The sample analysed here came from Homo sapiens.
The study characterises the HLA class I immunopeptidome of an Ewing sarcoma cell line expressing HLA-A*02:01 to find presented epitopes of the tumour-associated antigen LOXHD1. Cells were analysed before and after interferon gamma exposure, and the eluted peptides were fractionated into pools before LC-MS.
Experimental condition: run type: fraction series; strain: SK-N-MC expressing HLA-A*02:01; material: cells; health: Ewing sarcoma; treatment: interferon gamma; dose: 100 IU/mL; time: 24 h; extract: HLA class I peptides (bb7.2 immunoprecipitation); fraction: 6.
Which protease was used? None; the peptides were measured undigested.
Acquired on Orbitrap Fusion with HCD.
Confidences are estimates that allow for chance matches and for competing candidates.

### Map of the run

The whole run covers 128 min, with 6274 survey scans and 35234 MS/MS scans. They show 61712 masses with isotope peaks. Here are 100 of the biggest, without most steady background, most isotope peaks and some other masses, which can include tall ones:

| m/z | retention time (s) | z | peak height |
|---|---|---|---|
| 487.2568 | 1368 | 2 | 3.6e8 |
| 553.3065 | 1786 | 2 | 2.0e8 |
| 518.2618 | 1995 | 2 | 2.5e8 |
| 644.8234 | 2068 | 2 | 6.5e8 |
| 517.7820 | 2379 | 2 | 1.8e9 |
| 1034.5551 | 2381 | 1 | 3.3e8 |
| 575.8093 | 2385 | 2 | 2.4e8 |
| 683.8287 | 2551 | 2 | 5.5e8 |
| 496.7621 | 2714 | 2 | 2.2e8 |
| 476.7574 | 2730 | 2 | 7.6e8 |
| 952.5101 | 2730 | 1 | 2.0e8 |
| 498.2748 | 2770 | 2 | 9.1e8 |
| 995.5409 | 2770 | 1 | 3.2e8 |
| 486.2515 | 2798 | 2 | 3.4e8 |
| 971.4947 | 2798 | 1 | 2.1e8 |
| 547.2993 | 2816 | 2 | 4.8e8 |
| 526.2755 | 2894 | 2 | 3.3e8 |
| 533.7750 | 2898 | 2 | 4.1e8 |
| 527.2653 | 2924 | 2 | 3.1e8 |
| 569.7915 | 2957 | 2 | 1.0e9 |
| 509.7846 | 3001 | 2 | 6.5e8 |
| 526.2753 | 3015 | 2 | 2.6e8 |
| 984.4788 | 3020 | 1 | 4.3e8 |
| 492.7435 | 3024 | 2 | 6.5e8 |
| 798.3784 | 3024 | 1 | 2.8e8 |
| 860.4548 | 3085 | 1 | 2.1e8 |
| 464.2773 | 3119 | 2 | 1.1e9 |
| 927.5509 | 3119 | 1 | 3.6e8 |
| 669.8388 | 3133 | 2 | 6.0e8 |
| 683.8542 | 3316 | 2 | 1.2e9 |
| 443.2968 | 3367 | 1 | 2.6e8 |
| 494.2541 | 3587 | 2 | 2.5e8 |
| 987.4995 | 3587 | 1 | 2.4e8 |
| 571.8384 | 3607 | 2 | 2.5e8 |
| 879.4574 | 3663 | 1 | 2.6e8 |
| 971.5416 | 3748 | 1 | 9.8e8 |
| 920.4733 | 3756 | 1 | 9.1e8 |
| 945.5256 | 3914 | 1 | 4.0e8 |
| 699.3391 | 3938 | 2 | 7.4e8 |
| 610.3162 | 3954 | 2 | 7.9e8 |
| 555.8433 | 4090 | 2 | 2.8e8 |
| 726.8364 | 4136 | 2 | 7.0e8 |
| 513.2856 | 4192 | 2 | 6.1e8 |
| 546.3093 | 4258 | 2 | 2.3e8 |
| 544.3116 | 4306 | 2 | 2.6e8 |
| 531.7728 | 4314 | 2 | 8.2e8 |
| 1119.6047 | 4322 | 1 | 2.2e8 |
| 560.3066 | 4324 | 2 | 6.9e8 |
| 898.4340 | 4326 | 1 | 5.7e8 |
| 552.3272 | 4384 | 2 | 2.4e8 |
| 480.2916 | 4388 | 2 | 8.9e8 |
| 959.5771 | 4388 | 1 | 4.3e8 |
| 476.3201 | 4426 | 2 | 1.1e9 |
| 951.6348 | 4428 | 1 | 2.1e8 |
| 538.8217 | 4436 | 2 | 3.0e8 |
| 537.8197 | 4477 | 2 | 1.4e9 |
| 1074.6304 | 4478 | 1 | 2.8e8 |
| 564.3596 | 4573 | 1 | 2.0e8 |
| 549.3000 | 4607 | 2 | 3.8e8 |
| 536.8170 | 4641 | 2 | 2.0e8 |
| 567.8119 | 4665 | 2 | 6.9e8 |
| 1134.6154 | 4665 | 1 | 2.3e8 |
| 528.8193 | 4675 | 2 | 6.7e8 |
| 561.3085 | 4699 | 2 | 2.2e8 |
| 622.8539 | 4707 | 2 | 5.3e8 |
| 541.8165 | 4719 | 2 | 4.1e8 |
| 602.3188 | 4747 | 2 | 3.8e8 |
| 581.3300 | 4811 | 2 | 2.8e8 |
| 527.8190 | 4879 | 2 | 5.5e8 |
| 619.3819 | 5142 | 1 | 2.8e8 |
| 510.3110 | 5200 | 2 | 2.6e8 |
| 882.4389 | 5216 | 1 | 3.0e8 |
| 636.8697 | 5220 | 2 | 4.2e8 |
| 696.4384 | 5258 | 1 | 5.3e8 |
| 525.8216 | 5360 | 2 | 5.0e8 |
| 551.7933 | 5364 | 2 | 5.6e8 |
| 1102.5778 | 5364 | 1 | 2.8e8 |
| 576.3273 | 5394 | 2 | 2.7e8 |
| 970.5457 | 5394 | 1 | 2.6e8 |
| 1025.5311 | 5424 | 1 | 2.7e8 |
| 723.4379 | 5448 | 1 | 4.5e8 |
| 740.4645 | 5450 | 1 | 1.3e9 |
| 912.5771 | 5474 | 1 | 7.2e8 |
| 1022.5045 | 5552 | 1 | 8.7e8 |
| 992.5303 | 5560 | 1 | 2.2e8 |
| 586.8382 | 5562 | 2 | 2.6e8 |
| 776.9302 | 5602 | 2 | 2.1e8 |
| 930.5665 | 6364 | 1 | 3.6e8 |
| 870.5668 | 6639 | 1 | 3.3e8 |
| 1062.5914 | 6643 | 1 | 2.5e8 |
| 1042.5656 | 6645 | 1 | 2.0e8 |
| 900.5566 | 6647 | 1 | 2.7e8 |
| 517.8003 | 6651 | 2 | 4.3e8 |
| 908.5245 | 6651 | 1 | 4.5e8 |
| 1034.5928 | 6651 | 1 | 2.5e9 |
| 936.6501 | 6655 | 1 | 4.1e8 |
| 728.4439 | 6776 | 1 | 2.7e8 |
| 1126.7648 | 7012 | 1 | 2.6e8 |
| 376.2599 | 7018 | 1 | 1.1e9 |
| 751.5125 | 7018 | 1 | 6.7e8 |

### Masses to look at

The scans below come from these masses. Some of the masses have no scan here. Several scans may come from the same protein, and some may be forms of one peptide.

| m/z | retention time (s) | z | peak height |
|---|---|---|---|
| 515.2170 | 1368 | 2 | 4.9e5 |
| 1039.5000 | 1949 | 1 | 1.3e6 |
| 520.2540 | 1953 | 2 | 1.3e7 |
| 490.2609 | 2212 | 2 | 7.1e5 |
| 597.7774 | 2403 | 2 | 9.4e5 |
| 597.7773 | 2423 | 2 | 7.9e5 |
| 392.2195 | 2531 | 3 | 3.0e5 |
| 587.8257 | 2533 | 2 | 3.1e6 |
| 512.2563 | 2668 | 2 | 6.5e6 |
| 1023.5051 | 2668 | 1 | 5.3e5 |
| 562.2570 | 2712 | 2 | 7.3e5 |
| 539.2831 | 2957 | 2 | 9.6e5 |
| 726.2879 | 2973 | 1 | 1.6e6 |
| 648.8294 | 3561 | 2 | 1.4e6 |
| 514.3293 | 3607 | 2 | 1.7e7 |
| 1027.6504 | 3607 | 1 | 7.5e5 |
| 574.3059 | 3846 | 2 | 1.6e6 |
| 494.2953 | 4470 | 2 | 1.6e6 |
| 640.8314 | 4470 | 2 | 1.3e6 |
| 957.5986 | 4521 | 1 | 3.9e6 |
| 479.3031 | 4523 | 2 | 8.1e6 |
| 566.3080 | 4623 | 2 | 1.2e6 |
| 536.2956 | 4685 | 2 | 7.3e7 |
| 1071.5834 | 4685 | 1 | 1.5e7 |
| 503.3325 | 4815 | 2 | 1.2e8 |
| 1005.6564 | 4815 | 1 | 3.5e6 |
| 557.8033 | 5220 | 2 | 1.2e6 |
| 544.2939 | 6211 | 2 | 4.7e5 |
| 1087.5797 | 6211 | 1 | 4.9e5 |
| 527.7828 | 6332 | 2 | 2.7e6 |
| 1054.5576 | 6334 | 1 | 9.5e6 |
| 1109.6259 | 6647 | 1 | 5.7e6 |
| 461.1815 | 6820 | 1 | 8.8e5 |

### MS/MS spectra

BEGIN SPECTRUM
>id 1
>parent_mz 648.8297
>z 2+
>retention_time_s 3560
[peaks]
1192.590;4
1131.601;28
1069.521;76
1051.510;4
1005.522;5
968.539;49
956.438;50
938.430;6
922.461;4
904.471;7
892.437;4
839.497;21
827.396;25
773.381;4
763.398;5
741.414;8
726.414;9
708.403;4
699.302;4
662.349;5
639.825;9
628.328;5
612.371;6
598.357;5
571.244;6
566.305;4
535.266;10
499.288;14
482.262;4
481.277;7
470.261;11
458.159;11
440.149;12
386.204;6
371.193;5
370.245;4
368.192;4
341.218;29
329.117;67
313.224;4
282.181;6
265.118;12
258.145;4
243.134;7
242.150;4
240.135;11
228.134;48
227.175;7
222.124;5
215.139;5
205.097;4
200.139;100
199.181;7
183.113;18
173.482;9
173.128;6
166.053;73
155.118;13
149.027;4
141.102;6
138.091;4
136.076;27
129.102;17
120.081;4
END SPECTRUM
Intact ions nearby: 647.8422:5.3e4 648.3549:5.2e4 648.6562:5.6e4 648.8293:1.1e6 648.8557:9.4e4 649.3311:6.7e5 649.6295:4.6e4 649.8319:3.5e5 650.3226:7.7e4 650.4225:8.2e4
Peaks accounted for:
| m/z | ion |
|---|---|
| 200.14 | a2 |
| 1069.52 | y8 |
| 166.05 | y1 |
| 329.12 | y2 |
| 956.44 | y7 |
| 968.54 | b8 |
| 228.13 | b2 |
| 341.22 | b3 |
| 1131.60 | b9 |
| 136.08 | imm Y |
| 827.40 | y6 |
| 839.50 | b7 |
| 499.29 | int. LEKQ |
| 440.15 | y3-H2O |
| 265.12 | y2-CH4SO |
| 458.16 | y3 |
| 470.26 | b4 |
| 240.14 | int. EK-H2O |
| 535.27 | y8++ |
| 639.83 | p-H2O++ |
| 726.41 | b6 |
| 199.18 | int. LL-CO |
| 243.13 | int. LE |
| 227.18 | int. LL |
| 571.24 | y4 |
| 386.20 | int. EKQ |
| 938.43 | y7-H2O |
| 763.40 | y6-CH4SO |
| 1005.52 | y8-CH4SO |
| 371.19 | int. QLE |
| 215.14 | int. LE-CO |
| 598.36 | b5 |
| 1051.51 | y8-H2O |
| 699.30 | y5 |
| 313.22 | a3 |
| 258.15 | int. EK |
| 368.19 | int. EKQ-H2O |
| 708.40 | b6-H2O |
| 242.15 | int. QL |
| 892.44 | y7-CH4SO |
| 566.31 | b9++ |
| 370.25 | int. KQL |
ID: NLLEKQLEYM(+15.99)
Confidence in the match: high
Alternative assignments: n/a

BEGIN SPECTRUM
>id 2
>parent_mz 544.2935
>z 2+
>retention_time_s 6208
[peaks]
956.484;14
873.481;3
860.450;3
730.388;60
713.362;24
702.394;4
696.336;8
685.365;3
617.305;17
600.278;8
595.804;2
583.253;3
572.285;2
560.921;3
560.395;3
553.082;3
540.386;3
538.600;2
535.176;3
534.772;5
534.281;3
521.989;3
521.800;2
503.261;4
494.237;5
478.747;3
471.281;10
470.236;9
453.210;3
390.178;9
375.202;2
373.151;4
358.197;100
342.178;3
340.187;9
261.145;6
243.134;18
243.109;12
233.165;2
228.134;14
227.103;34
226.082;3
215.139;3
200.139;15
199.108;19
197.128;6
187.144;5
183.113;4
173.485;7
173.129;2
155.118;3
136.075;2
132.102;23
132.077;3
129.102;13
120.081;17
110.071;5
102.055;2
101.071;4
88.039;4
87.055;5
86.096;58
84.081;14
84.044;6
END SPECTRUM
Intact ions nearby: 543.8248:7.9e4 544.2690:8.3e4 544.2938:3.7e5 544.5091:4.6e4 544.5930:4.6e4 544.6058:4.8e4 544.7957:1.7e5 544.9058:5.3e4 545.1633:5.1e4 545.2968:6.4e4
Peaks accounted for:
| m/z | ion |
|---|---|
| 358.20 | y3 |
| 730.39 | b6 |
| 86.10 | imm L/I |
| 227.10 | int. PE |
| 713.36 | b6-NH3 |
| 132.10 | y1 |
| 199.11 | int. PE-CO |
| 243.13 | y2-H2O |
| 120.08 | imm F |
| 617.31 | b5 |
| 200.14 | a2 |
| 228.13 | b2 |
| 956.48 | b8 |
| 243.11 | int. NQ |
| 471.28 | y4 |
| 340.19 | y3-H2O |
| 390.18 | int. NQF |
| 470.24 | b4 |
| 600.28 | b5-NH3 |
| 84.04 | imm E-H2O |
| 261.15 | y2 |
| 87.06 | a1 |
| 702.39 | a6 |
| 101.07 | imm Q |
| 503.26 | int. LNQF |
| 453.21 | b4-NH3 |
| 342.18 | b3 |
| 860.45 | y7 |
| 102.06 | imm E |
ID: NLNQFLPEL
Confidence in the match: high
Alternative assignments: n/a

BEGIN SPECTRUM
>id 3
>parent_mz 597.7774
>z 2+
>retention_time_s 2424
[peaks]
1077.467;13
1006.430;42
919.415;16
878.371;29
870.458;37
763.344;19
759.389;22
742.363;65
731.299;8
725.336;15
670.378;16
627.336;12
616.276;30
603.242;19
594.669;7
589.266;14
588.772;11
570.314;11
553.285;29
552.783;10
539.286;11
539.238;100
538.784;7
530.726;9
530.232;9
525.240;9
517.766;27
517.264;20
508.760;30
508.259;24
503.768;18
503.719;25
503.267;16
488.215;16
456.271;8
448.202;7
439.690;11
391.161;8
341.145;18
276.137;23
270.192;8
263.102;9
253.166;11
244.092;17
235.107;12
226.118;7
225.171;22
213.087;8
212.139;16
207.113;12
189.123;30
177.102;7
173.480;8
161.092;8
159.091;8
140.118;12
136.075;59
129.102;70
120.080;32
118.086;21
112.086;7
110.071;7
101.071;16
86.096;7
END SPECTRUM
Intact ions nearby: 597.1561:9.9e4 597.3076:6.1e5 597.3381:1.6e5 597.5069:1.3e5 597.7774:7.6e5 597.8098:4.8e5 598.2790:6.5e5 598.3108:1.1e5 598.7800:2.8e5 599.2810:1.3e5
Peaks accounted for:
| m/z | ion |
|---|---|
| 539.24 | b9++ |
| 1006.43 | b8 |
| 120.08 | imm F |
| 189.12 | y2 |
| 616.28 | b5 |
| 878.37 | b7 |
| 503.72 | b8++ |
| 276.14 | b2 |
| 118.09 | y1 |
| 763.34 | b6 |
| 603.24 | int. PDQFD |
| 341.15 | int. PDQ |
| 919.42 | y8 |
| 488.22 | b4 |
| 101.07 | imm Q |
| 212.14 | b2-CH4SO |
| 589.27 | p-NH3++ |
| 1077.47 | b9 |
| 588.77 | p-H2O++ |
| 439.69 | b7++ |
| 530.23 | b9-H2O++ |
| 530.73 | b9-NH3++ |
| 731.30 | int. PDQFDQ |
| 391.16 | int. DQF |
ID: KM(+15.99)PDQFDQAV
Confidence in the match: high
Alternative assignments: n/a
Likely interfering peptide: RLWNGDKYAA/2 at m/z 597.31, with y2 161.09, b2 270.19, b3 456.27, b4 570.31, b5 627.34, b6 742.36, b7 870.46

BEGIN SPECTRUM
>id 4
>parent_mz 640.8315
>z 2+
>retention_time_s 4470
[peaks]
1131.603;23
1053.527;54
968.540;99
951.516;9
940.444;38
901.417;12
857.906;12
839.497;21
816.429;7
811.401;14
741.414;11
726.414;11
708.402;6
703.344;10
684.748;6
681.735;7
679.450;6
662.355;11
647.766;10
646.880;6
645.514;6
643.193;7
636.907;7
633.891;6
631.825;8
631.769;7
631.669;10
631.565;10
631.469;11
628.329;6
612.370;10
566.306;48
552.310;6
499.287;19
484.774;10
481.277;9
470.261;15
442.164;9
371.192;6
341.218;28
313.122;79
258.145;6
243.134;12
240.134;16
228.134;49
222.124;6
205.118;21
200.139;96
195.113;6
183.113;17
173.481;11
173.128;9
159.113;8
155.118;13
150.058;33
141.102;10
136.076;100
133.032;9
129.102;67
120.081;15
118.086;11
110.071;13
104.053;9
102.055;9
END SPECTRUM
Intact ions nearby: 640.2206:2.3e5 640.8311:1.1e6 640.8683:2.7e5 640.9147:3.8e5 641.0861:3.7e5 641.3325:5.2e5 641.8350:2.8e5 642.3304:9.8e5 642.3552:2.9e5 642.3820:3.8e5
Against scan 1, the neutral mass is about 16.00 Da lighter. The peaks in common include scan 1's b2, b3, b4, b6, b7, b8, b9 and b9++. Shifted by that mass: scan 1's y1 to 150.06, y2 to 313.12, y3 to 442.16, y6 to 811.40, y7 to 940.44.
Peaks accounted for:
| m/z | ion |
|---|---|
| 136.08 | imm Y |
| 968.54 | b8 |
| 200.14 | a2 |
| 313.12 | y2 |
| 1053.53 | y8 |
| 228.13 | b2 |
| 566.31 | b9++ |
| 940.44 | y7 |
| 150.06 | y1 |
| 341.22 | b3 |
| 1131.60 | b9 |
| 839.50 | b7 |
| 499.29 | int. LEKQ |
| 240.13 | int. EK-H2O |
| 470.26 | b4 |
| 811.40 | y6 |
| 243.13 | int. LE |
| 726.41 | b6 |
| 484.77 | b8++ |
| 104.05 | imm M |
| 102.06 | imm E |
| 442.16 | y3 |
| 951.52 | b8-NH3 |
| 631.83 | p-H2O++ |
| 258.15 | int. EK |
| 708.40 | b6-H2O |
| 371.19 | int. QLE |
ID: NLLEKQLEYM
Confidence in the match: high
Alternative assignments: n/a

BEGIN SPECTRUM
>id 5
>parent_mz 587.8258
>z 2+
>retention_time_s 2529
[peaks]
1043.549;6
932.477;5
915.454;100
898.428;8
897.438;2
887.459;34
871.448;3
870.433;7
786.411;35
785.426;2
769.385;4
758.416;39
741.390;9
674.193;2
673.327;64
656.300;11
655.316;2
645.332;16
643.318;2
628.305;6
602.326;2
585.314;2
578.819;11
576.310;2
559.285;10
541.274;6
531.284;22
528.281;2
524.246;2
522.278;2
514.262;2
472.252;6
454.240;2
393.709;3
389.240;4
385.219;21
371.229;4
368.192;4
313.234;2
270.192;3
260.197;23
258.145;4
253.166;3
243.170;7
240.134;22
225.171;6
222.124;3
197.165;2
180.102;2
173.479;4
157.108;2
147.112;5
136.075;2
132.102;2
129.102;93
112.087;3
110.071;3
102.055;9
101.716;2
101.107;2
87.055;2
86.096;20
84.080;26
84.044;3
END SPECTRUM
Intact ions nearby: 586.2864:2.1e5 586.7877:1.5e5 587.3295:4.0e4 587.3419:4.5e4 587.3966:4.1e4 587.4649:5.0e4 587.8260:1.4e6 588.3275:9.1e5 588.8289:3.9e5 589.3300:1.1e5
Peaks accounted for:
| m/z | ion |
|---|---|
| 915.45 | b8 |
| 673.33 | b6 |
| 758.42 | a7 |
| 786.41 | b7 |
| 887.46 | a8 |
| 84.08 | imm K-NH3 |
| 260.20 | y2 |
| 240.13 | int. EK-H2O |
| 385.22 | b3 |
| 86.10 | imm L/I |
| 645.33 | a6 |
| 656.30 | b6-NH3 |
| 578.82 | p-H2O++ |
| 559.29 | b5 |
| 102.06 | imm E |
| 898.43 | b8-NH3 |
| 243.17 | y2-NH3 |
| 1043.55 | b9 |
| 541.27 | b5-H2O |
| 472.25 | b4 |
| 769.39 | b7-NH3 |
| 368.19 | b3-NH3 |
| 371.23 | y3-H2O |
| 389.24 | y3 |
| 258.15 | int. EK |
| 84.04 | imm E-H2O |
| 270.19 | b2 |
| 112.09 | imm R-NH3 |
| 393.71 | b7++ |
| 253.17 | b2-NH3 |
| 87.06 | imm N |
| 522.28 | b9++ |
| 132.10 | y1 |
| 655.32 | b6-H2O |
| 897.44 | b8-H2O |
| 101.11 | imm K |
| 454.24 | b4-H2O |
ID: RLDSSNLEKI
Confidence in the match: high
Alternative assignments: n/a

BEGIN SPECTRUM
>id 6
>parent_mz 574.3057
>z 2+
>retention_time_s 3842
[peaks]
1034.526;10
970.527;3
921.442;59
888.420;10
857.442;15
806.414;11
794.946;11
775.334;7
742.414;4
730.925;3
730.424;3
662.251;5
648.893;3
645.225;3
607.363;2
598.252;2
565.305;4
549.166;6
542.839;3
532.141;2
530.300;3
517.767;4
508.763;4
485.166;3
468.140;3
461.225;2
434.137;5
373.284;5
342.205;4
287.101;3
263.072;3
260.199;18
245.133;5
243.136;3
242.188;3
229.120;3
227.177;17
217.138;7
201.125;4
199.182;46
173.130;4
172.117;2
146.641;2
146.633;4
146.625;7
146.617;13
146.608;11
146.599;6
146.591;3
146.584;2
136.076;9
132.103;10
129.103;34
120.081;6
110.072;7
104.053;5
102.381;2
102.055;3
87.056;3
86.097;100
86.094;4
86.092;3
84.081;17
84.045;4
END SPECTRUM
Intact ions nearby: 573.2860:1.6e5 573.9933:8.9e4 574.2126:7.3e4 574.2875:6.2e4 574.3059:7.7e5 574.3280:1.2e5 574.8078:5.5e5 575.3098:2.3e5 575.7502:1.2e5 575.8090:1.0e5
Peaks accounted for:
| m/z | ion |
|---|---|
| 86.10 | imm L/I |
| 921.44 | y8 |
| 199.18 | a2 |
| 260.20 | y2 |
| 227.18 | b2 |
| 84.08 | imm K-NH3 |
| 857.44 | y8-CH4SO |
| 806.41 | y7 |
| 132.10 | y1 |
| 1034.53 | y9 |
| 888.42 | b8 |
| 775.33 | b7 |
| 373.28 | y3 |
| 104.05 | imm M |
| 434.14 | int. DGNM(+15.99) |
| 565.31 | p-H2O++ |
| 508.76 | b9++ |
| 742.41 | y7-CH4SO |
| 342.21 | b3 |
| 517.77 | y9++ |
| 201.13 | int. LD-CO |
| 287.10 | int. DGN |
| 87.06 | imm N |
| 242.19 | y2-H2O |
| 970.53 | y9-CH4SO |
| 229.12 | int. LD |
| 263.07 | int. M(+15.99)D |
| 461.23 | y8++ |
ID: LLDGNM(+15.99)DIKL
Confidence in the match: fairly high
Alternative assignments: LLDGDM(+15.99)NIKI (very low)

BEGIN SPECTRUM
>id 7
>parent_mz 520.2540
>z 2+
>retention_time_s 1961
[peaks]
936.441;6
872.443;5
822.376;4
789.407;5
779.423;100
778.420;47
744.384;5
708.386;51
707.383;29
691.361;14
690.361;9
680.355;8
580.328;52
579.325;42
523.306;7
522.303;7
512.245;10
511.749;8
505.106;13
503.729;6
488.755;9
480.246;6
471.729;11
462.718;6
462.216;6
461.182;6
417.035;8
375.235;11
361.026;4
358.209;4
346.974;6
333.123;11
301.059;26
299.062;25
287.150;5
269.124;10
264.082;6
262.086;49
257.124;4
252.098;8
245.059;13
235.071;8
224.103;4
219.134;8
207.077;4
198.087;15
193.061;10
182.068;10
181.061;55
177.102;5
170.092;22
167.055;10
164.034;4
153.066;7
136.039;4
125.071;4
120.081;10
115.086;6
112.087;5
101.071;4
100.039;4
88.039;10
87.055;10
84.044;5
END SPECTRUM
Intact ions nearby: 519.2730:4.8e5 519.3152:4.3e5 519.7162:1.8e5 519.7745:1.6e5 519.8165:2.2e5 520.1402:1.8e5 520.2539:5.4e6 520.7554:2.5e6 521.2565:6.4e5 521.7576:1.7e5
Peaks accounted for:
| m/z | ion |
|---|---|
| 262.09 | b2 |
| 778.42 | y7 |
| 579.33 | y5 |
| 707.38 | y6 |
| 198.09 | b2-CH4SO |
| 245.06 | b2-NH3 |
| 375.24 | y3 |
| 333.12 | b3 |
| 269.12 | b3-CH4SO |
| 120.08 | imm F |
| 87.06 | a1 |
| 690.36 | y6-NH3 |
| 219.13 | y2 |
| 522.30 | y4 |
| 461.18 | b4 |
| 84.04 | imm Q-NH3 |
| 112.09 | imm R-NH3 |
| 358.21 | y3-NH3 |
| 257.12 | int. AQG |
| 101.07 | imm Q |
ID: NM(+15.99)AQGFRTV
Confidence in the match: high
Alternative assignments: n/a

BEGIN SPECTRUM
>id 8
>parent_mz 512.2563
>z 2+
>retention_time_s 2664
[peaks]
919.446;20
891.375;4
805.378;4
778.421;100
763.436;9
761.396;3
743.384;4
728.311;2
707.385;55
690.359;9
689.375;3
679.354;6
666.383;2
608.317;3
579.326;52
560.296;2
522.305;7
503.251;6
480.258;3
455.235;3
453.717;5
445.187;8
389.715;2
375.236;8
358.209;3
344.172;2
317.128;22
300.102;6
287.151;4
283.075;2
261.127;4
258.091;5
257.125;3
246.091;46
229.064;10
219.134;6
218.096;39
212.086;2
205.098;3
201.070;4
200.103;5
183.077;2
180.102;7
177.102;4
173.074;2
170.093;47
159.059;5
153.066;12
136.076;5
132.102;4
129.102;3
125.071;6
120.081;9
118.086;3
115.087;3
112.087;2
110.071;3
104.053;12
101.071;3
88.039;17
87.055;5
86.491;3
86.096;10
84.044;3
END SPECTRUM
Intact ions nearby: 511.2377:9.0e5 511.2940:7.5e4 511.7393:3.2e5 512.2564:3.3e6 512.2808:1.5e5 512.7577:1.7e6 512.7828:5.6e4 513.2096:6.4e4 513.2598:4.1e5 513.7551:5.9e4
Compared with scan 7, the neutral mass is about 16.00 Da lighter. The peaks in common include that scan's y2, y3, y4, y5, y6 and y7. Moved by the same mass: that scan's b2 to 246.09, b3 to 317.13, b4 to 445.19.
Peaks accounted for:
| m/z | ion |
|---|---|
| 778.42 | y7 |
| 707.39 | y6 |
| 579.33 | y5 |
| 246.09 | b2 |
| 218.10 | a2 |
| 317.13 | b3 |
| 104.05 | imm M |
| 229.06 | b2-NH3 |
| 690.36 | y6-NH3 |
| 120.08 | imm F |
| 375.24 | y3 |
| 445.19 | b4 |
| 522.31 | y4 |
| 503.25 | p-H2O++ |
| 219.13 | y2 |
| 300.10 | b3-NH3 |
| 87.06 | a1 |
| 200.10 | int. AQ |
| 453.72 | b8++ |
| 805.38 | b7 |
| 177.10 | int. GF-CO |
| 101.07 | imm Q |
| 689.38 | y6-H2O |
| 761.40 | y7-NH3 |
| 84.04 | imm Q-NH3 |
| 358.21 | y3-NH3 |
| 257.13 | int. AQG |
| 118.09 | y1 |
| 455.24 | y8++ |
| 205.10 | int. GF |
| 389.72 | y7++ |
| 112.09 | imm R-NH3 |
ID: NMAQGFRTV
Confidence in the match: high
Alternative assignments: n/a

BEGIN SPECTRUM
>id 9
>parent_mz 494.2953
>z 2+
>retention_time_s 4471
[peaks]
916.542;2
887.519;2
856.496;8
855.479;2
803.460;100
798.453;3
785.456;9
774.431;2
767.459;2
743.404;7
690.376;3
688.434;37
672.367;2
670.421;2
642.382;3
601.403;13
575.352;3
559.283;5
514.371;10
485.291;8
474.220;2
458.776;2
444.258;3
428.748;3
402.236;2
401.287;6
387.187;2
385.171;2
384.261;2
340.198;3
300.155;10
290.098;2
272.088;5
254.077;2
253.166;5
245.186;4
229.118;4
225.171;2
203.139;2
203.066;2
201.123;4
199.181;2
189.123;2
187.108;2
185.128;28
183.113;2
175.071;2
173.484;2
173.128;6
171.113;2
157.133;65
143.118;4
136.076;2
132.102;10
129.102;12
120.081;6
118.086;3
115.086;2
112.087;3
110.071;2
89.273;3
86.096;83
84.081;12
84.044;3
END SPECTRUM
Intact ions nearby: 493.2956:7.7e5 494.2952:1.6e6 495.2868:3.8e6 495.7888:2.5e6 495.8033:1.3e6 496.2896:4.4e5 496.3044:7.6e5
Peaks accounted for:
| m/z | ion |
|---|---|
| 803.46 | y7 |
| 86.10 | imm L/I |
| 157.13 | a2 |
| 688.43 | y6 |
| 185.13 | b2 |
| 601.40 | y5 |
| 514.37 | y4 |
| 132.10 | y1 |
| 300.16 | b3 |
| 785.46 | y7-H2O |
| 856.50 | b8 |
| 485.29 | p-H2O++ |
| 743.40 | b7 |
| 173.13 | int. SL-CO |
| 401.29 | y3 |
| 272.09 | int. DSS-H2O |
| 201.12 | int. SL |
| 229.12 | int. LD |
| 245.19 | y2 |
| 444.26 | int. SSLR |
| 428.75 | b8++ |
| 112.09 | imm R-NH3 |
| 203.07 | int. DS |
| 384.26 | y3-NH3 |
| 670.42 | y6-H2O |
| 916.54 | y8 |
| 387.19 | b4 |
| 474.22 | b5 |
| 458.78 | y8++ |
| 175.07 | int. SS |
| 290.10 | int. DSS |
| 183.11 | int. SL-H2O |
| 402.24 | y7++ |
ID: ALDSSLRLL
Confidence in the match: high
Alternative assignments: n/a

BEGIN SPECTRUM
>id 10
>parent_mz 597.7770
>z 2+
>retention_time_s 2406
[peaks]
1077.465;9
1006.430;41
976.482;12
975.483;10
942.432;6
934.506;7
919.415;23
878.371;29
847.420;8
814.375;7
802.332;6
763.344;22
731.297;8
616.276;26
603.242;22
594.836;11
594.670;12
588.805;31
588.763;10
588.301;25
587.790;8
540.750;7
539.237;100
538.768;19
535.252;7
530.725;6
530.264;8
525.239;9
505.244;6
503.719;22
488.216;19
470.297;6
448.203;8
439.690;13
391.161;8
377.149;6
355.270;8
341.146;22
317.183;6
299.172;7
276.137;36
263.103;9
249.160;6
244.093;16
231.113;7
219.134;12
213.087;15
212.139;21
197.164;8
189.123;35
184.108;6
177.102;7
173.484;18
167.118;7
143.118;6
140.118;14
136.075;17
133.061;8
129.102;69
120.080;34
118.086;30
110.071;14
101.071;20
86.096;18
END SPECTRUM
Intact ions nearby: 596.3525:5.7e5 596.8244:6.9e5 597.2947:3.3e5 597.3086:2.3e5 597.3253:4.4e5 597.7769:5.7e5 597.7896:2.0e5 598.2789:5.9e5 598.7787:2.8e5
The same precursor as scan 3 and at about the same time. The peaks in common include scan 3's b7++, b8, b8++, b9, b9++, y1, y2 and y8.
Peaks accounted for:
| m/z | ion |
|---|---|
| 539.24 | b9++ |
| 1006.43 | b8 |
| 276.14 | b2 |
| 189.12 | y2 |
| 120.08 | imm F |
| 118.09 | y1 |
| 878.37 | b7 |
| 616.28 | b5 |
| 919.42 | y8 |
| 603.24 | int. PDQFD |
| 503.72 | b8++ |
| 341.15 | int. PDQ |
| 763.34 | b6 |
| 212.14 | b2-CH4SO |
| 101.07 | imm Q |
| 488.22 | b4 |
| 244.09 | int. DQ |
| 213.09 | int. PD |
| 439.69 | b7++ |
| 1077.47 | b9 |
| 263.10 | int. FD |
| 731.30 | int. PDQFDQ |
| 391.16 | int. DQF |
| 299.17 | y3-H2O |
| 814.38 | b7-CH4SO |
| 530.73 | b9-NH3++ |
| 942.43 | b8-CH4SO |
| 317.18 | y3 |
ID: KM(+15.99)PDQFDQAV
Confidence in the match: high
Alternative assignments: n/a

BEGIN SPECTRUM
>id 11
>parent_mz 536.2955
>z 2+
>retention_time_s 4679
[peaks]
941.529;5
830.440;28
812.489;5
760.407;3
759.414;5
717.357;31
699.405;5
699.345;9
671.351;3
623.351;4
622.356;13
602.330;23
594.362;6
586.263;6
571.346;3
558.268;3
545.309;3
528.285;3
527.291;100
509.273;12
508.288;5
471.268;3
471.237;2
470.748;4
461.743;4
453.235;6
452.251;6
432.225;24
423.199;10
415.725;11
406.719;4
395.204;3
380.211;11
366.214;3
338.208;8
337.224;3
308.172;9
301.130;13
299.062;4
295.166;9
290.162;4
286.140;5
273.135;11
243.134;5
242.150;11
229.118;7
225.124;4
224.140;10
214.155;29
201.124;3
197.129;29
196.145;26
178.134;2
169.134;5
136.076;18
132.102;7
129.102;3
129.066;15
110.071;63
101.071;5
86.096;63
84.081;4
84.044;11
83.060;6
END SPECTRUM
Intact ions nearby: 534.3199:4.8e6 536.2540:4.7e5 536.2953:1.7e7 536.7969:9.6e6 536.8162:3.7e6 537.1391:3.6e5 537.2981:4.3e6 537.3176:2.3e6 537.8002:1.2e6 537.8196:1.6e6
Peaks accounted for:
| m/z | ion |
|---|---|
| 110.07 | imm H |
| 86.10 | imm L/I |
| 717.36 | y6 |
| 214.16 | a2 |
| 830.44 | y7 |
| 432.23 | y3 |
| 602.33 | y5 |
| 136.08 | imm Y |
| 622.36 | b6-H2O |
| 301.13 | int. HY |
| 509.27 | b5-H2O |
| 380.21 | b7-H2O++ |
| 84.04 | imm Q-NH3 |
| 242.15 | b2 |
| 415.73 | y7++ |
| 273.14 | int. HY-CO |
| 423.20 | int. DGIH |
| 224.14 | b2-H2O |
| 295.17 | y2 |
| 308.17 | int. GIH |
| 699.35 | y6-H2O |
| 338.21 | b3-NH3 |
| 229.12 | int. LD |
| 132.10 | y1 |
| 452.25 | b4-H2O |
| 453.24 | b4-NH3 |
| 286.14 | int. LDG |
| 101.07 | a1 |
| 759.41 | b7-H2O |
| 470.75 | b8++ |
| 225.12 | b2-NH3 |
| 461.74 | b8-H2O++ |
| 406.72 | y7-H2O++ |
| 545.31 | y4 |
| 337.22 | b3-H2O |
| 201.12 | int. LD-CO |
| 760.41 | b7-NH3 |
| 471.24 | int. GIHY |
ID: QILDGIHYL
Confidence in the match: high
Alternative assignments: n/a
Likely interfering peptide: KLTDIQIEL/2 at m/z 536.82, with b5 571.35, b6 699.41, b7 812.49, b8 941.53

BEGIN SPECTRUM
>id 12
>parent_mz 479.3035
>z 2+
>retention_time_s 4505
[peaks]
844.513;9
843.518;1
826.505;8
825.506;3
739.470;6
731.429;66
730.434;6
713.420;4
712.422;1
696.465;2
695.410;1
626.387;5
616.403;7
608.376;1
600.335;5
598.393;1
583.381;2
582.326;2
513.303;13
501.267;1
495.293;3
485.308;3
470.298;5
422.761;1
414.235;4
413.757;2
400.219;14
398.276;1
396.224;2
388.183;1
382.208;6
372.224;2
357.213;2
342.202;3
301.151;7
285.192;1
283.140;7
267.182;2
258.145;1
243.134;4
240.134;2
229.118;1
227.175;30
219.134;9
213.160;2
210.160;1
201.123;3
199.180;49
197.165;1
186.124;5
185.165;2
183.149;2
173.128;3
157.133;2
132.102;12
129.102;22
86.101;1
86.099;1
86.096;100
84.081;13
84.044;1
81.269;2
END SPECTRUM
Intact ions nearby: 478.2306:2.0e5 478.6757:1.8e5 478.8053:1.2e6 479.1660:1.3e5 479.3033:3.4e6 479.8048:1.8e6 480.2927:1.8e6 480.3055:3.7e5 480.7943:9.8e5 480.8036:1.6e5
Peaks accounted for:
| m/z | ion |
|---|---|
| 86.10 | imm L/I |
| 731.43 | y7 |
| 199.18 | a2 |
| 227.18 | b2 |
| 400.22 | int. DGKV |
| 84.08 | imm K-NH3 |
| 132.10 | y1 |
| 219.13 | y2 |
| 844.51 | y8 |
| 826.51 | b8 |
| 301.15 | int. DGK |
| 616.40 | y6 |
| 739.47 | b7 |
| 186.12 | int. GK |
| 470.30 | p-H2O++ |
| 626.39 | b6 |
| 414.24 | int. LDGK |
| 713.42 | y7-H2O |
| 342.20 | b3 |
| 201.12 | y2-H2O |
| 357.21 | y7-H2O++ |
| 413.76 | b8++ |
| 185.17 | int. VL-CO |
| 213.16 | int. VL |
| 422.76 | y8++ |
| 398.28 | int. GKVL |
| 285.19 | int. GKV |
| 608.38 | b6-H2O |
| 229.12 | int. LD |
| 598.39 | y6-H2O |
ID: LLDGKVLSL
Confidence in the match: high
Alternative assignments: n/a

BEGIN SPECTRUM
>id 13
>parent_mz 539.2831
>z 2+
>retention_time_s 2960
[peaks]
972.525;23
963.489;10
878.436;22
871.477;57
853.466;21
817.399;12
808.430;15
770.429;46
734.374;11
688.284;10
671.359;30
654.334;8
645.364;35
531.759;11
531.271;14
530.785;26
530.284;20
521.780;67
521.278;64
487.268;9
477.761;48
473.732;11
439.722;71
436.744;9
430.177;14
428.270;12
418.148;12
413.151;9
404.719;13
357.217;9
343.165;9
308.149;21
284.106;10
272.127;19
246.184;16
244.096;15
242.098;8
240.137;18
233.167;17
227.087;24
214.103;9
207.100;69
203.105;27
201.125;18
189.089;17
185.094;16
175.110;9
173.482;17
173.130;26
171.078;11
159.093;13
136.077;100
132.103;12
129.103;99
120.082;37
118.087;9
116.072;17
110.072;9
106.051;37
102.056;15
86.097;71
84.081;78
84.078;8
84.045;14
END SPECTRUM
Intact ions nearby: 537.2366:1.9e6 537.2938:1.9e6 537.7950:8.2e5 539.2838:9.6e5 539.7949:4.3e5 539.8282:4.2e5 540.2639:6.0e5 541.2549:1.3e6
Peaks accounted for:
| m/z | ion |
|---|---|
| 84.08 | imm K-NH3 |
| 86.10 | imm L/I |
| 207.10 | y2 |
| 871.48 | b7 |
| 477.76 | b8-H2O++ |
| 770.43 | b6 |
| 106.05 | y1 |
| 671.36 | b5 |
| 972.53 | b8 |
| 308.15 | y3 |
| 853.47 | b7-H2O |
| 530.28 | p-H2O++ |
| 189.09 | y2-H2O |
| 102.06 | imm E |
| 430.18 | int. WNE |
| 84.05 | imm E-H2O |
| 159.09 | imm W |
| 428.27 | b3 |
| 343.17 | int. NEV |
| 654.33 | b5-NH3 |
ID: KLWNEVTTS
Confidence in the match: high
Alternative assignments: n/a

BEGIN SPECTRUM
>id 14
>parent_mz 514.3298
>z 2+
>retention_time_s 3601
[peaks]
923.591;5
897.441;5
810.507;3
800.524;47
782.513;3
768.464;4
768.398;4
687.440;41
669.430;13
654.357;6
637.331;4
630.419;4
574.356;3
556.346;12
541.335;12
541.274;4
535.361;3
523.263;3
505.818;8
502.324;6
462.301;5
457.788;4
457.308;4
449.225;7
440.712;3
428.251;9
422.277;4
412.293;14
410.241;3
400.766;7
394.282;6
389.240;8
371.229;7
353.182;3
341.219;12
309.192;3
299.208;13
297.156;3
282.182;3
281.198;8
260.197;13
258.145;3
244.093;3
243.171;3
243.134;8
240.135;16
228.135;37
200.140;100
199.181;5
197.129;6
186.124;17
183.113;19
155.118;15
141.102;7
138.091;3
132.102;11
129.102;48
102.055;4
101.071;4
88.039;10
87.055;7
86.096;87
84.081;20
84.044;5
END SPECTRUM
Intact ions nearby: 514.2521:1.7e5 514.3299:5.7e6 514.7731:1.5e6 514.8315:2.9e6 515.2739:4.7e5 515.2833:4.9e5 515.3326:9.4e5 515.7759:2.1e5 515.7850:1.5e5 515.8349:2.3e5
Peaks accounted for:
| m/z | ion |
|---|---|
| 200.14 | a2 |
| 86.10 | imm L/I |
| 800.52 | y7 |
| 687.44 | y6 |
| 228.14 | b2 |
| 84.08 | imm K-NH3 |
| 186.12 | int. GK |
| 240.14 | int. EK-H2O |
| 412.29 | int. LIGK |
| 669.43 | y6-H2O |
| 299.21 | int. IGK |
| 260.20 | y2 |
| 341.22 | b3 |
| 132.10 | y1 |
| 428.25 | int. GKIE |
| 505.82 | p-NH3++ |
| 243.13 | int. IE |
| 389.24 | y3 |
| 371.23 | y3-H2O |
| 87.06 | a1 |
| 400.77 | y7++ |
| 502.32 | y4 |
| 84.04 | imm E-H2O |
| 457.31 | y8++ |
| 102.06 | imm E |
| 630.42 | y5 |
| 768.46 | b7 |
| 258.15 | int. EK |
| 782.51 | y7-H2O |
| 243.17 | y2-NH3 |
ID: NLIGKIEKL
Confidence in the match: high
Alternative assignments: n/a

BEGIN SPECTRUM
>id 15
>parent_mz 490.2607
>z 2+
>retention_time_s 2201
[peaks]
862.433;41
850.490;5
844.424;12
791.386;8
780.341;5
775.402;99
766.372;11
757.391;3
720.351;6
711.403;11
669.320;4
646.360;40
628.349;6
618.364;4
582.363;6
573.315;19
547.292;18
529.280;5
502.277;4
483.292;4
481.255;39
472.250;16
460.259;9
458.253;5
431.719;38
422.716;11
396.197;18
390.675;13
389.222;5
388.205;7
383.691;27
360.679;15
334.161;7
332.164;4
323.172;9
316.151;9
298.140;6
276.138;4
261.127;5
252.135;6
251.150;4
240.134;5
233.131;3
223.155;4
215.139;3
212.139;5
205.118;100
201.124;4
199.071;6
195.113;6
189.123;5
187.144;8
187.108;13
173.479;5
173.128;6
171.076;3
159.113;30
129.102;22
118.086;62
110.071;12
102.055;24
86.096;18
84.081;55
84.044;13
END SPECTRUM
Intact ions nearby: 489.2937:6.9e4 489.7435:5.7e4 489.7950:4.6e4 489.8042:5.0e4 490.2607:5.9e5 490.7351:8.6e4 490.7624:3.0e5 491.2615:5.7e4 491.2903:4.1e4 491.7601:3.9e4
Peaks accounted for:
| m/z | ion |
|---|---|
| 205.12 | y2 |
| 775.40 | b7 |
| 118.09 | y1 |
| 84.08 | imm K-NH3 |
| 862.43 | b8 |
| 646.36 | b6 |
| 481.26 | p-H2O++ |
| 431.72 | b8++ |
| 102.06 | imm E |
| 86.10 | imm L/I |
| 547.29 | b5 |
| 84.04 | imm E-H2O |
| 187.11 | y2-H2O |
| 844.42 | b8-H2O |
| 711.40 | b7-CH4SO |
| 422.72 | b8-H2O++ |
| 460.26 | b4 |
| 316.15 | y3-H2O |
| 334.16 | y3 |
| 388.21 | b7++ |
| 582.36 | b6-CH4SO |
| 628.35 | b6-H2O |
| 389.22 | b3 |
| 529.28 | b5-H2O |
| 261.13 | int. M(+15.99)L |
| 212.14 | b2-CH4SO |
| 332.16 | int. M(+15.99)LA |
| 483.29 | b5-CH4SO |
| 618.36 | a6 |
| 276.14 | b2 |
| 757.39 | b7-H2O |
| 233.13 | int. M(+15.99)L-CO |
ID: KM(+15.99)LASVESV
Confidence in the match: high
Alternative assignments: n/a

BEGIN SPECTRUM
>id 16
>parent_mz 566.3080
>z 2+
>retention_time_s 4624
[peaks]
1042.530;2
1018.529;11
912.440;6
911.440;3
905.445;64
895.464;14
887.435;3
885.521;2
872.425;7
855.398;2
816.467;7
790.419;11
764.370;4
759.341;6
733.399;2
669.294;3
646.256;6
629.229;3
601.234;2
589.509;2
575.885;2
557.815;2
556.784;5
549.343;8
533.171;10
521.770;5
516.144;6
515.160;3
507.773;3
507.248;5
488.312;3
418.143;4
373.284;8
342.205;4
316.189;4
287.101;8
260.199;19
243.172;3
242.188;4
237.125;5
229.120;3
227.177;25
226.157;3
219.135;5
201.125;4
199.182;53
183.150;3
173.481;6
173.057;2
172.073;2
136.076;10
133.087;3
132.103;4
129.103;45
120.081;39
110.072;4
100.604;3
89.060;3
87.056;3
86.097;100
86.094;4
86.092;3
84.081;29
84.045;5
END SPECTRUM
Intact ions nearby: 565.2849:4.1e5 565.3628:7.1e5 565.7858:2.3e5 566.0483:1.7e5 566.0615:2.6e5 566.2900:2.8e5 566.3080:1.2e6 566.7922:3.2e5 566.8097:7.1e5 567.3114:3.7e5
Compared with scan 6, this peptide measures about 16.00 Da lighter. Recurring here: scan 6's b2, b3, y1, y2 and y3. Moved by the same mass: that scan's b7 to 759.34, b8 to 872.43, y7 to 790.42, y8 to 905.45, y9 to 1018.53.
Peaks accounted for:
| m/z | ion |
|---|---|
| 86.10 | imm L/I |
| 905.45 | y8 |
| 199.18 | a2 |
| 84.08 | imm K-NH3 |
| 227.18 | b2 |
| 260.20 | y2 |
| 790.42 | y7 |
| 1018.53 | y9 |
| 287.10 | int. DGN |
| 373.28 | y3 |
| 872.43 | b8 |
| 759.34 | b7 |
| 242.19 | y2-H2O |
| 201.13 | int. LD-CO |
| 132.10 | y1 |
| 342.21 | b3 |
| 418.14 | int. DGNM |
| 229.12 | int. LD |
| 887.44 | y8-H2O |
| 488.31 | y4 |
| 87.06 | imm N |
| 243.17 | y2-NH3 |
| 733.40 | y6 |
| 855.40 | b8-NH3 |
| 172.07 | int. GN |
| 173.06 | int. DG |
ID: LLDGNMDIKL
Confidence in the match: fairly high
Alternative assignments: n/a

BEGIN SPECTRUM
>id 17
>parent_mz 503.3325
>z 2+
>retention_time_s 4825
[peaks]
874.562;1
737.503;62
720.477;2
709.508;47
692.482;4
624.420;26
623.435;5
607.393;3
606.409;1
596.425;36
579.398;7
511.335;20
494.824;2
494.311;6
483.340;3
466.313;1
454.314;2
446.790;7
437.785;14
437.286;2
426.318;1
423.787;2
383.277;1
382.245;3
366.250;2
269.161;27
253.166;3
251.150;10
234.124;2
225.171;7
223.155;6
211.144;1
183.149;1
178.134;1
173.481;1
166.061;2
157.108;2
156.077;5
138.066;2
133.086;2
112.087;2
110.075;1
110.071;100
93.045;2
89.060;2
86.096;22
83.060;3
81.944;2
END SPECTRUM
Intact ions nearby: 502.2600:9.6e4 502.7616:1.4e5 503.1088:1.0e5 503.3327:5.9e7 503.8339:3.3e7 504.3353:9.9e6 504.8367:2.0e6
Peaks accounted for:
| m/z | ion |
|---|---|
| 110.07 | imm H |
| 737.50 | b7 |
| 709.51 | a7 |
| 596.43 | a6 |
| 269.16 | y2 |
| 624.42 | b6 |
| 86.10 | imm L/I |
| 511.34 | b5 |
| 437.79 | b8++ |
| 251.15 | y2-H2O |
| 494.31 | b5-NH3 |
| 253.17 | b2-NH3 |
| 607.39 | b6-NH3 |
| 483.34 | a5 |
| 382.25 | y3 |
| 454.31 | b4 |
| 437.29 | b4-NH3 |
| 720.48 | b7-NH3 |
| 494.82 | p-NH3++ |
| 112.09 | imm R-NH3 |
| 366.25 | b3-NH3 |
| 383.28 | b3 |
| 426.32 | a4 |
| 874.56 | b8 |
| 606.41 | b6-H2O |
ID: RLLAGILHL
Confidence in the match: fairly high
Alternative assignments: RILAGILHL (very low)

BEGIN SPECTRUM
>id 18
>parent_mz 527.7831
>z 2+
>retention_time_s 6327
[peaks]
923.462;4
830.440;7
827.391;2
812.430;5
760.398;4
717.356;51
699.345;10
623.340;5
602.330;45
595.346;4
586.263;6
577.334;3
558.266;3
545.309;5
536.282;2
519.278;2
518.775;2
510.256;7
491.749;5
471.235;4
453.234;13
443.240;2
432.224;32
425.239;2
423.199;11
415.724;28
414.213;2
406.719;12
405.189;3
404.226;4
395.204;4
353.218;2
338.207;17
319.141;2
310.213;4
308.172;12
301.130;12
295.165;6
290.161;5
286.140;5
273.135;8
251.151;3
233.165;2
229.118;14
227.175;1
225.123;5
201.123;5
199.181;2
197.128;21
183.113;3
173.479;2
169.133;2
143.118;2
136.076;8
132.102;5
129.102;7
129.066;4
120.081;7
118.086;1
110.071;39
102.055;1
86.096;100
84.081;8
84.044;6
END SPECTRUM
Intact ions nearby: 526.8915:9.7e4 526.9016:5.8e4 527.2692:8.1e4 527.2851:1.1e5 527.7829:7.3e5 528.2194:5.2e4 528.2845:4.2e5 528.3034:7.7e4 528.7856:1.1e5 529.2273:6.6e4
Compared with scan 11, the neutral mass is about 17.02 Da lighter. The peaks in common include that scan's y1, y2, y3, y4, y5, y6, y7 and y7++. Shifted by that mass: that scan's b2 to 225.12.
Peaks accounted for:
| m/z | ion |
|---|---|
| 86.10 | imm L/I |
| 717.36 | y6 |
| 602.33 | y5 |
| 110.07 | imm H |
| 432.22 | y3 |
| 415.72 | y7++ |
| 197.13 | a2 |
| 338.21 | b3 |
| 229.12 | int. LD |
| 453.23 | b4 |
| 301.13 | int. HY |
| 406.72 | y7-H2O++ |
| 308.17 | int. GIH |
| 423.20 | int. DGIH |
| 699.35 | y6-H2O |
| 273.14 | int. HY-CO |
| 136.08 | imm Y |
| 830.44 | y7 |
| 510.26 | b5 |
| 84.04 | a1 |
| 295.17 | y2 |
| 545.31 | y4 |
| 132.10 | y1 |
| 286.14 | int. LDG |
| 225.12 | b2 |
| 201.12 | int. LD-CO |
| 812.43 | y7-H2O |
| 623.34 | b6 |
| 471.24 | int. GIHY |
| 760.40 | b7 |
| 310.21 | a3 |
| 595.35 | a6 |
| 923.46 | b8 |
| 251.15 | int. IH |
| 519.28 | p-H2O++ isotope |
| 518.78 | p-H2O++ |
| 199.18 | int. IL-CO |
| 425.24 | a4 |
| 414.21 | y3-H2O |
| 227.18 | int. IL |
ID: (-17.03)-QILDGIHYL
Confidence in the match: high
Alternative assignments: n/a

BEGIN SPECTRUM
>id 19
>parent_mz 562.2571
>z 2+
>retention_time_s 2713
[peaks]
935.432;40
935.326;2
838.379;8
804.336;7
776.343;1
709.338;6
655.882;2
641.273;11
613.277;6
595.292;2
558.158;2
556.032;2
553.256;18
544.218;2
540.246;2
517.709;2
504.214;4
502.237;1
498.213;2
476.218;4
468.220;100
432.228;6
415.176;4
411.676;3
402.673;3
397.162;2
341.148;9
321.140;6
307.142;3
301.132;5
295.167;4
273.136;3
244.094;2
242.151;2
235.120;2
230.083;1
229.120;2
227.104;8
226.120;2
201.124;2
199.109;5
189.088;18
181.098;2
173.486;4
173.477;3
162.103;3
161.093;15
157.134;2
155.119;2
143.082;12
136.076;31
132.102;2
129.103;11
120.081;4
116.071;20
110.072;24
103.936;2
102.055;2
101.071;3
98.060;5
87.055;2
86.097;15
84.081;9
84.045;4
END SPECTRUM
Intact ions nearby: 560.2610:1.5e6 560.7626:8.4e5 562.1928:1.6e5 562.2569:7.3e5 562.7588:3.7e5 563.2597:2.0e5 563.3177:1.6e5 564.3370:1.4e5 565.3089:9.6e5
Peaks accounted for:
| m/z | ion |
|---|---|
| 468.22 | y7++ |
| 935.43 | y7 |
| 136.08 | imm Y |
| 110.07 | imm H |
| 189.09 | b2 |
| 553.26 | p-H2O++ |
| 86.10 | imm L/I |
| 161.09 | a2 |
| 641.27 | int. PENYH |
| 341.15 | int. PEN |
| 227.10 | int. PE |
| 838.38 | y6 |
| 804.34 | int. PENYHY |
| 432.23 | y3 |
| 709.34 | y5 |
| 199.11 | int. TP |
| 301.13 | int. YH |
| 84.05 | imm E-H2O |
| 295.17 | y2 |
| 415.18 | b7++ |
| 504.21 | int. PENY |
| 273.14 | int. YH-CO |
| 544.22 | int. ENYH |
| 87.06 | imm N |
| 595.29 | y4 |
| 102.06 | imm E |
| 181.10 | int. TP-H2O |
| 132.10 | y1 |
| 244.09 | int. EN |
ID: STPENYHYL
Confidence in the match: high
Alternative assignments: n/a

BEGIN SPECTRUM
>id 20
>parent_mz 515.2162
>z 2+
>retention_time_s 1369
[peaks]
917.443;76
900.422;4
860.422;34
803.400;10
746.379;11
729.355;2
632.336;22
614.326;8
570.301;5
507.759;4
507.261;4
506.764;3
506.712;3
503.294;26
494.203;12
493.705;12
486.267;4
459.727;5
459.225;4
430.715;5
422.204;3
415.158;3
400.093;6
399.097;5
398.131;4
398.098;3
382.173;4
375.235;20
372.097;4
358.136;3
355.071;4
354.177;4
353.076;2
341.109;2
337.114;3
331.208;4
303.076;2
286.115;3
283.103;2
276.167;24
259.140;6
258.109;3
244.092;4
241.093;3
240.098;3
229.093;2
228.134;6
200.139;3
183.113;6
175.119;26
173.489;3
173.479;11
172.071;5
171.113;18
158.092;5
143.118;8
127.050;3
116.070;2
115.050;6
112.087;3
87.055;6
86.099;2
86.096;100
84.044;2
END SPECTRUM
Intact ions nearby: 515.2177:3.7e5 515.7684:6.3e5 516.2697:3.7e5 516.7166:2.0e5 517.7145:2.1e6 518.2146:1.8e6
Peaks accounted for: nothing assigned
ID: unassigned

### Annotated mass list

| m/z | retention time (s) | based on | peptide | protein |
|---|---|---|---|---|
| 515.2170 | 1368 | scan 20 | no label | - |
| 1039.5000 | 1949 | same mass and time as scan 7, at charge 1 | NM(+15.99)AQGFRTV | OAS3 |
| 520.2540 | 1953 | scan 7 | NM(+15.99)AQGFRTV | OAS3 |
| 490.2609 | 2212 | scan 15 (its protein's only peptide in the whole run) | KM(+15.99)LASVESV | TRIM35 (rests on one peptide) |
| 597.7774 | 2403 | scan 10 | KM(+15.99)PDQFDQAV | MYO10 |
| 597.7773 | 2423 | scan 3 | KM(+15.99)PDQFDQAV | MYO10 |
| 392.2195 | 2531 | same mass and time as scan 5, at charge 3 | RLDSSNLEKI | SIK1 |
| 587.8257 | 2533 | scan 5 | RLDSSNLEKI | SIK1 |
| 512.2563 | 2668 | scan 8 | NMAQGFRTV | OAS3 |
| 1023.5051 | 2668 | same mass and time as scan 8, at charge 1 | NMAQGFRTV | OAS3 |
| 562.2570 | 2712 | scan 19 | STPENYHYL | MYO10 |
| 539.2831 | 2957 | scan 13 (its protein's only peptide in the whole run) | KLWNEVTTS | DEPDC1 (rests on one peptide) |
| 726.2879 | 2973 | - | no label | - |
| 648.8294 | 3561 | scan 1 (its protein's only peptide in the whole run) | NLLEKQLEYM(+15.99) | CEP57 (rests on one peptide) |
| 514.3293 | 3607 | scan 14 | NLIGKIEKL | CNTRL |
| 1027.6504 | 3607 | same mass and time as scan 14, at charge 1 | NLIGKIEKL | CNTRL |
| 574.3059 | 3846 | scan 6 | LLDGNM(+15.99)DIKL | SIK1 |
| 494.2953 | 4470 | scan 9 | ALDSSLRLL | STK11IP |
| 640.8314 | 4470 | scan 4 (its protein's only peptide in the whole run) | NLLEKQLEYM | CEP57 (rests on one peptide) |
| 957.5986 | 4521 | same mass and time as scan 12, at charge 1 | LLDGKVLSL | STK11IP |
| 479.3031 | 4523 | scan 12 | LLDGKVLSL | STK11IP |
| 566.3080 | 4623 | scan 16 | LLDGNMDIKL | SIK1 |
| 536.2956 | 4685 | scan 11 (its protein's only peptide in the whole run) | QILDGIHYL | CDK8 (or a close relative) (rests on one peptide) |
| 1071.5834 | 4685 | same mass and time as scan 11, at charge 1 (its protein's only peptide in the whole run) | QILDGIHYL | CDK8 (or a close relative) (rests on one peptide) |
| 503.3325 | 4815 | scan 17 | RLLAGILHL | MYO10 (or a close relative) |
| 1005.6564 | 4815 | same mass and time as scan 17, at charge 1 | RLLAGILHL | MYO10 (or a close relative) |
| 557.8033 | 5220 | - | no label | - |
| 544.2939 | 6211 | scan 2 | NLNQFLPEL | CNTRL |
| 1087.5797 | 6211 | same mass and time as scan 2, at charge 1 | NLNQFLPEL | CNTRL |
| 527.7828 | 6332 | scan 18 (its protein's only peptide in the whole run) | (-17.03)-QILDGIHYL | CDK8 (or a close relative) (rests on one peptide) |
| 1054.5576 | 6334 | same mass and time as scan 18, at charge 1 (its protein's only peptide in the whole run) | (-17.03)-QILDGIHYL | CDK8 (or a close relative) (rests on one peptide) |
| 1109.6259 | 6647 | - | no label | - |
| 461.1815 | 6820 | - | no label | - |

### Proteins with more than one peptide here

- Scans 2 and 14: 2 peptides of Centriolin (CNTRL, Q7Z7A1). These scans cover residues 135-143 and 2174-2182 of its 2325 residues.
- Scans 3, 10, 17 and 19: 3 peptides of Unconventional myosin-X (MYO10, Q9HD67). These scans cover residues 281-289, 328-336 and 643-652 of its 2058 residues. 1 of the peptides could also come from a close relative.
- Scans 5, 6 and 16: 2 peptides of Serine/threonine-protein kinase SIK1 (SIK1, P57059). These scans cover residues 62-71 and 156-165 of its 783 residues.
- Scans 9 and 12: 2 peptides of Serine/threonine-protein kinase 11-interacting protein (STK11IP, Q8N1F8). These scans cover residues 177-185 and 317-325 of its 1088 residues.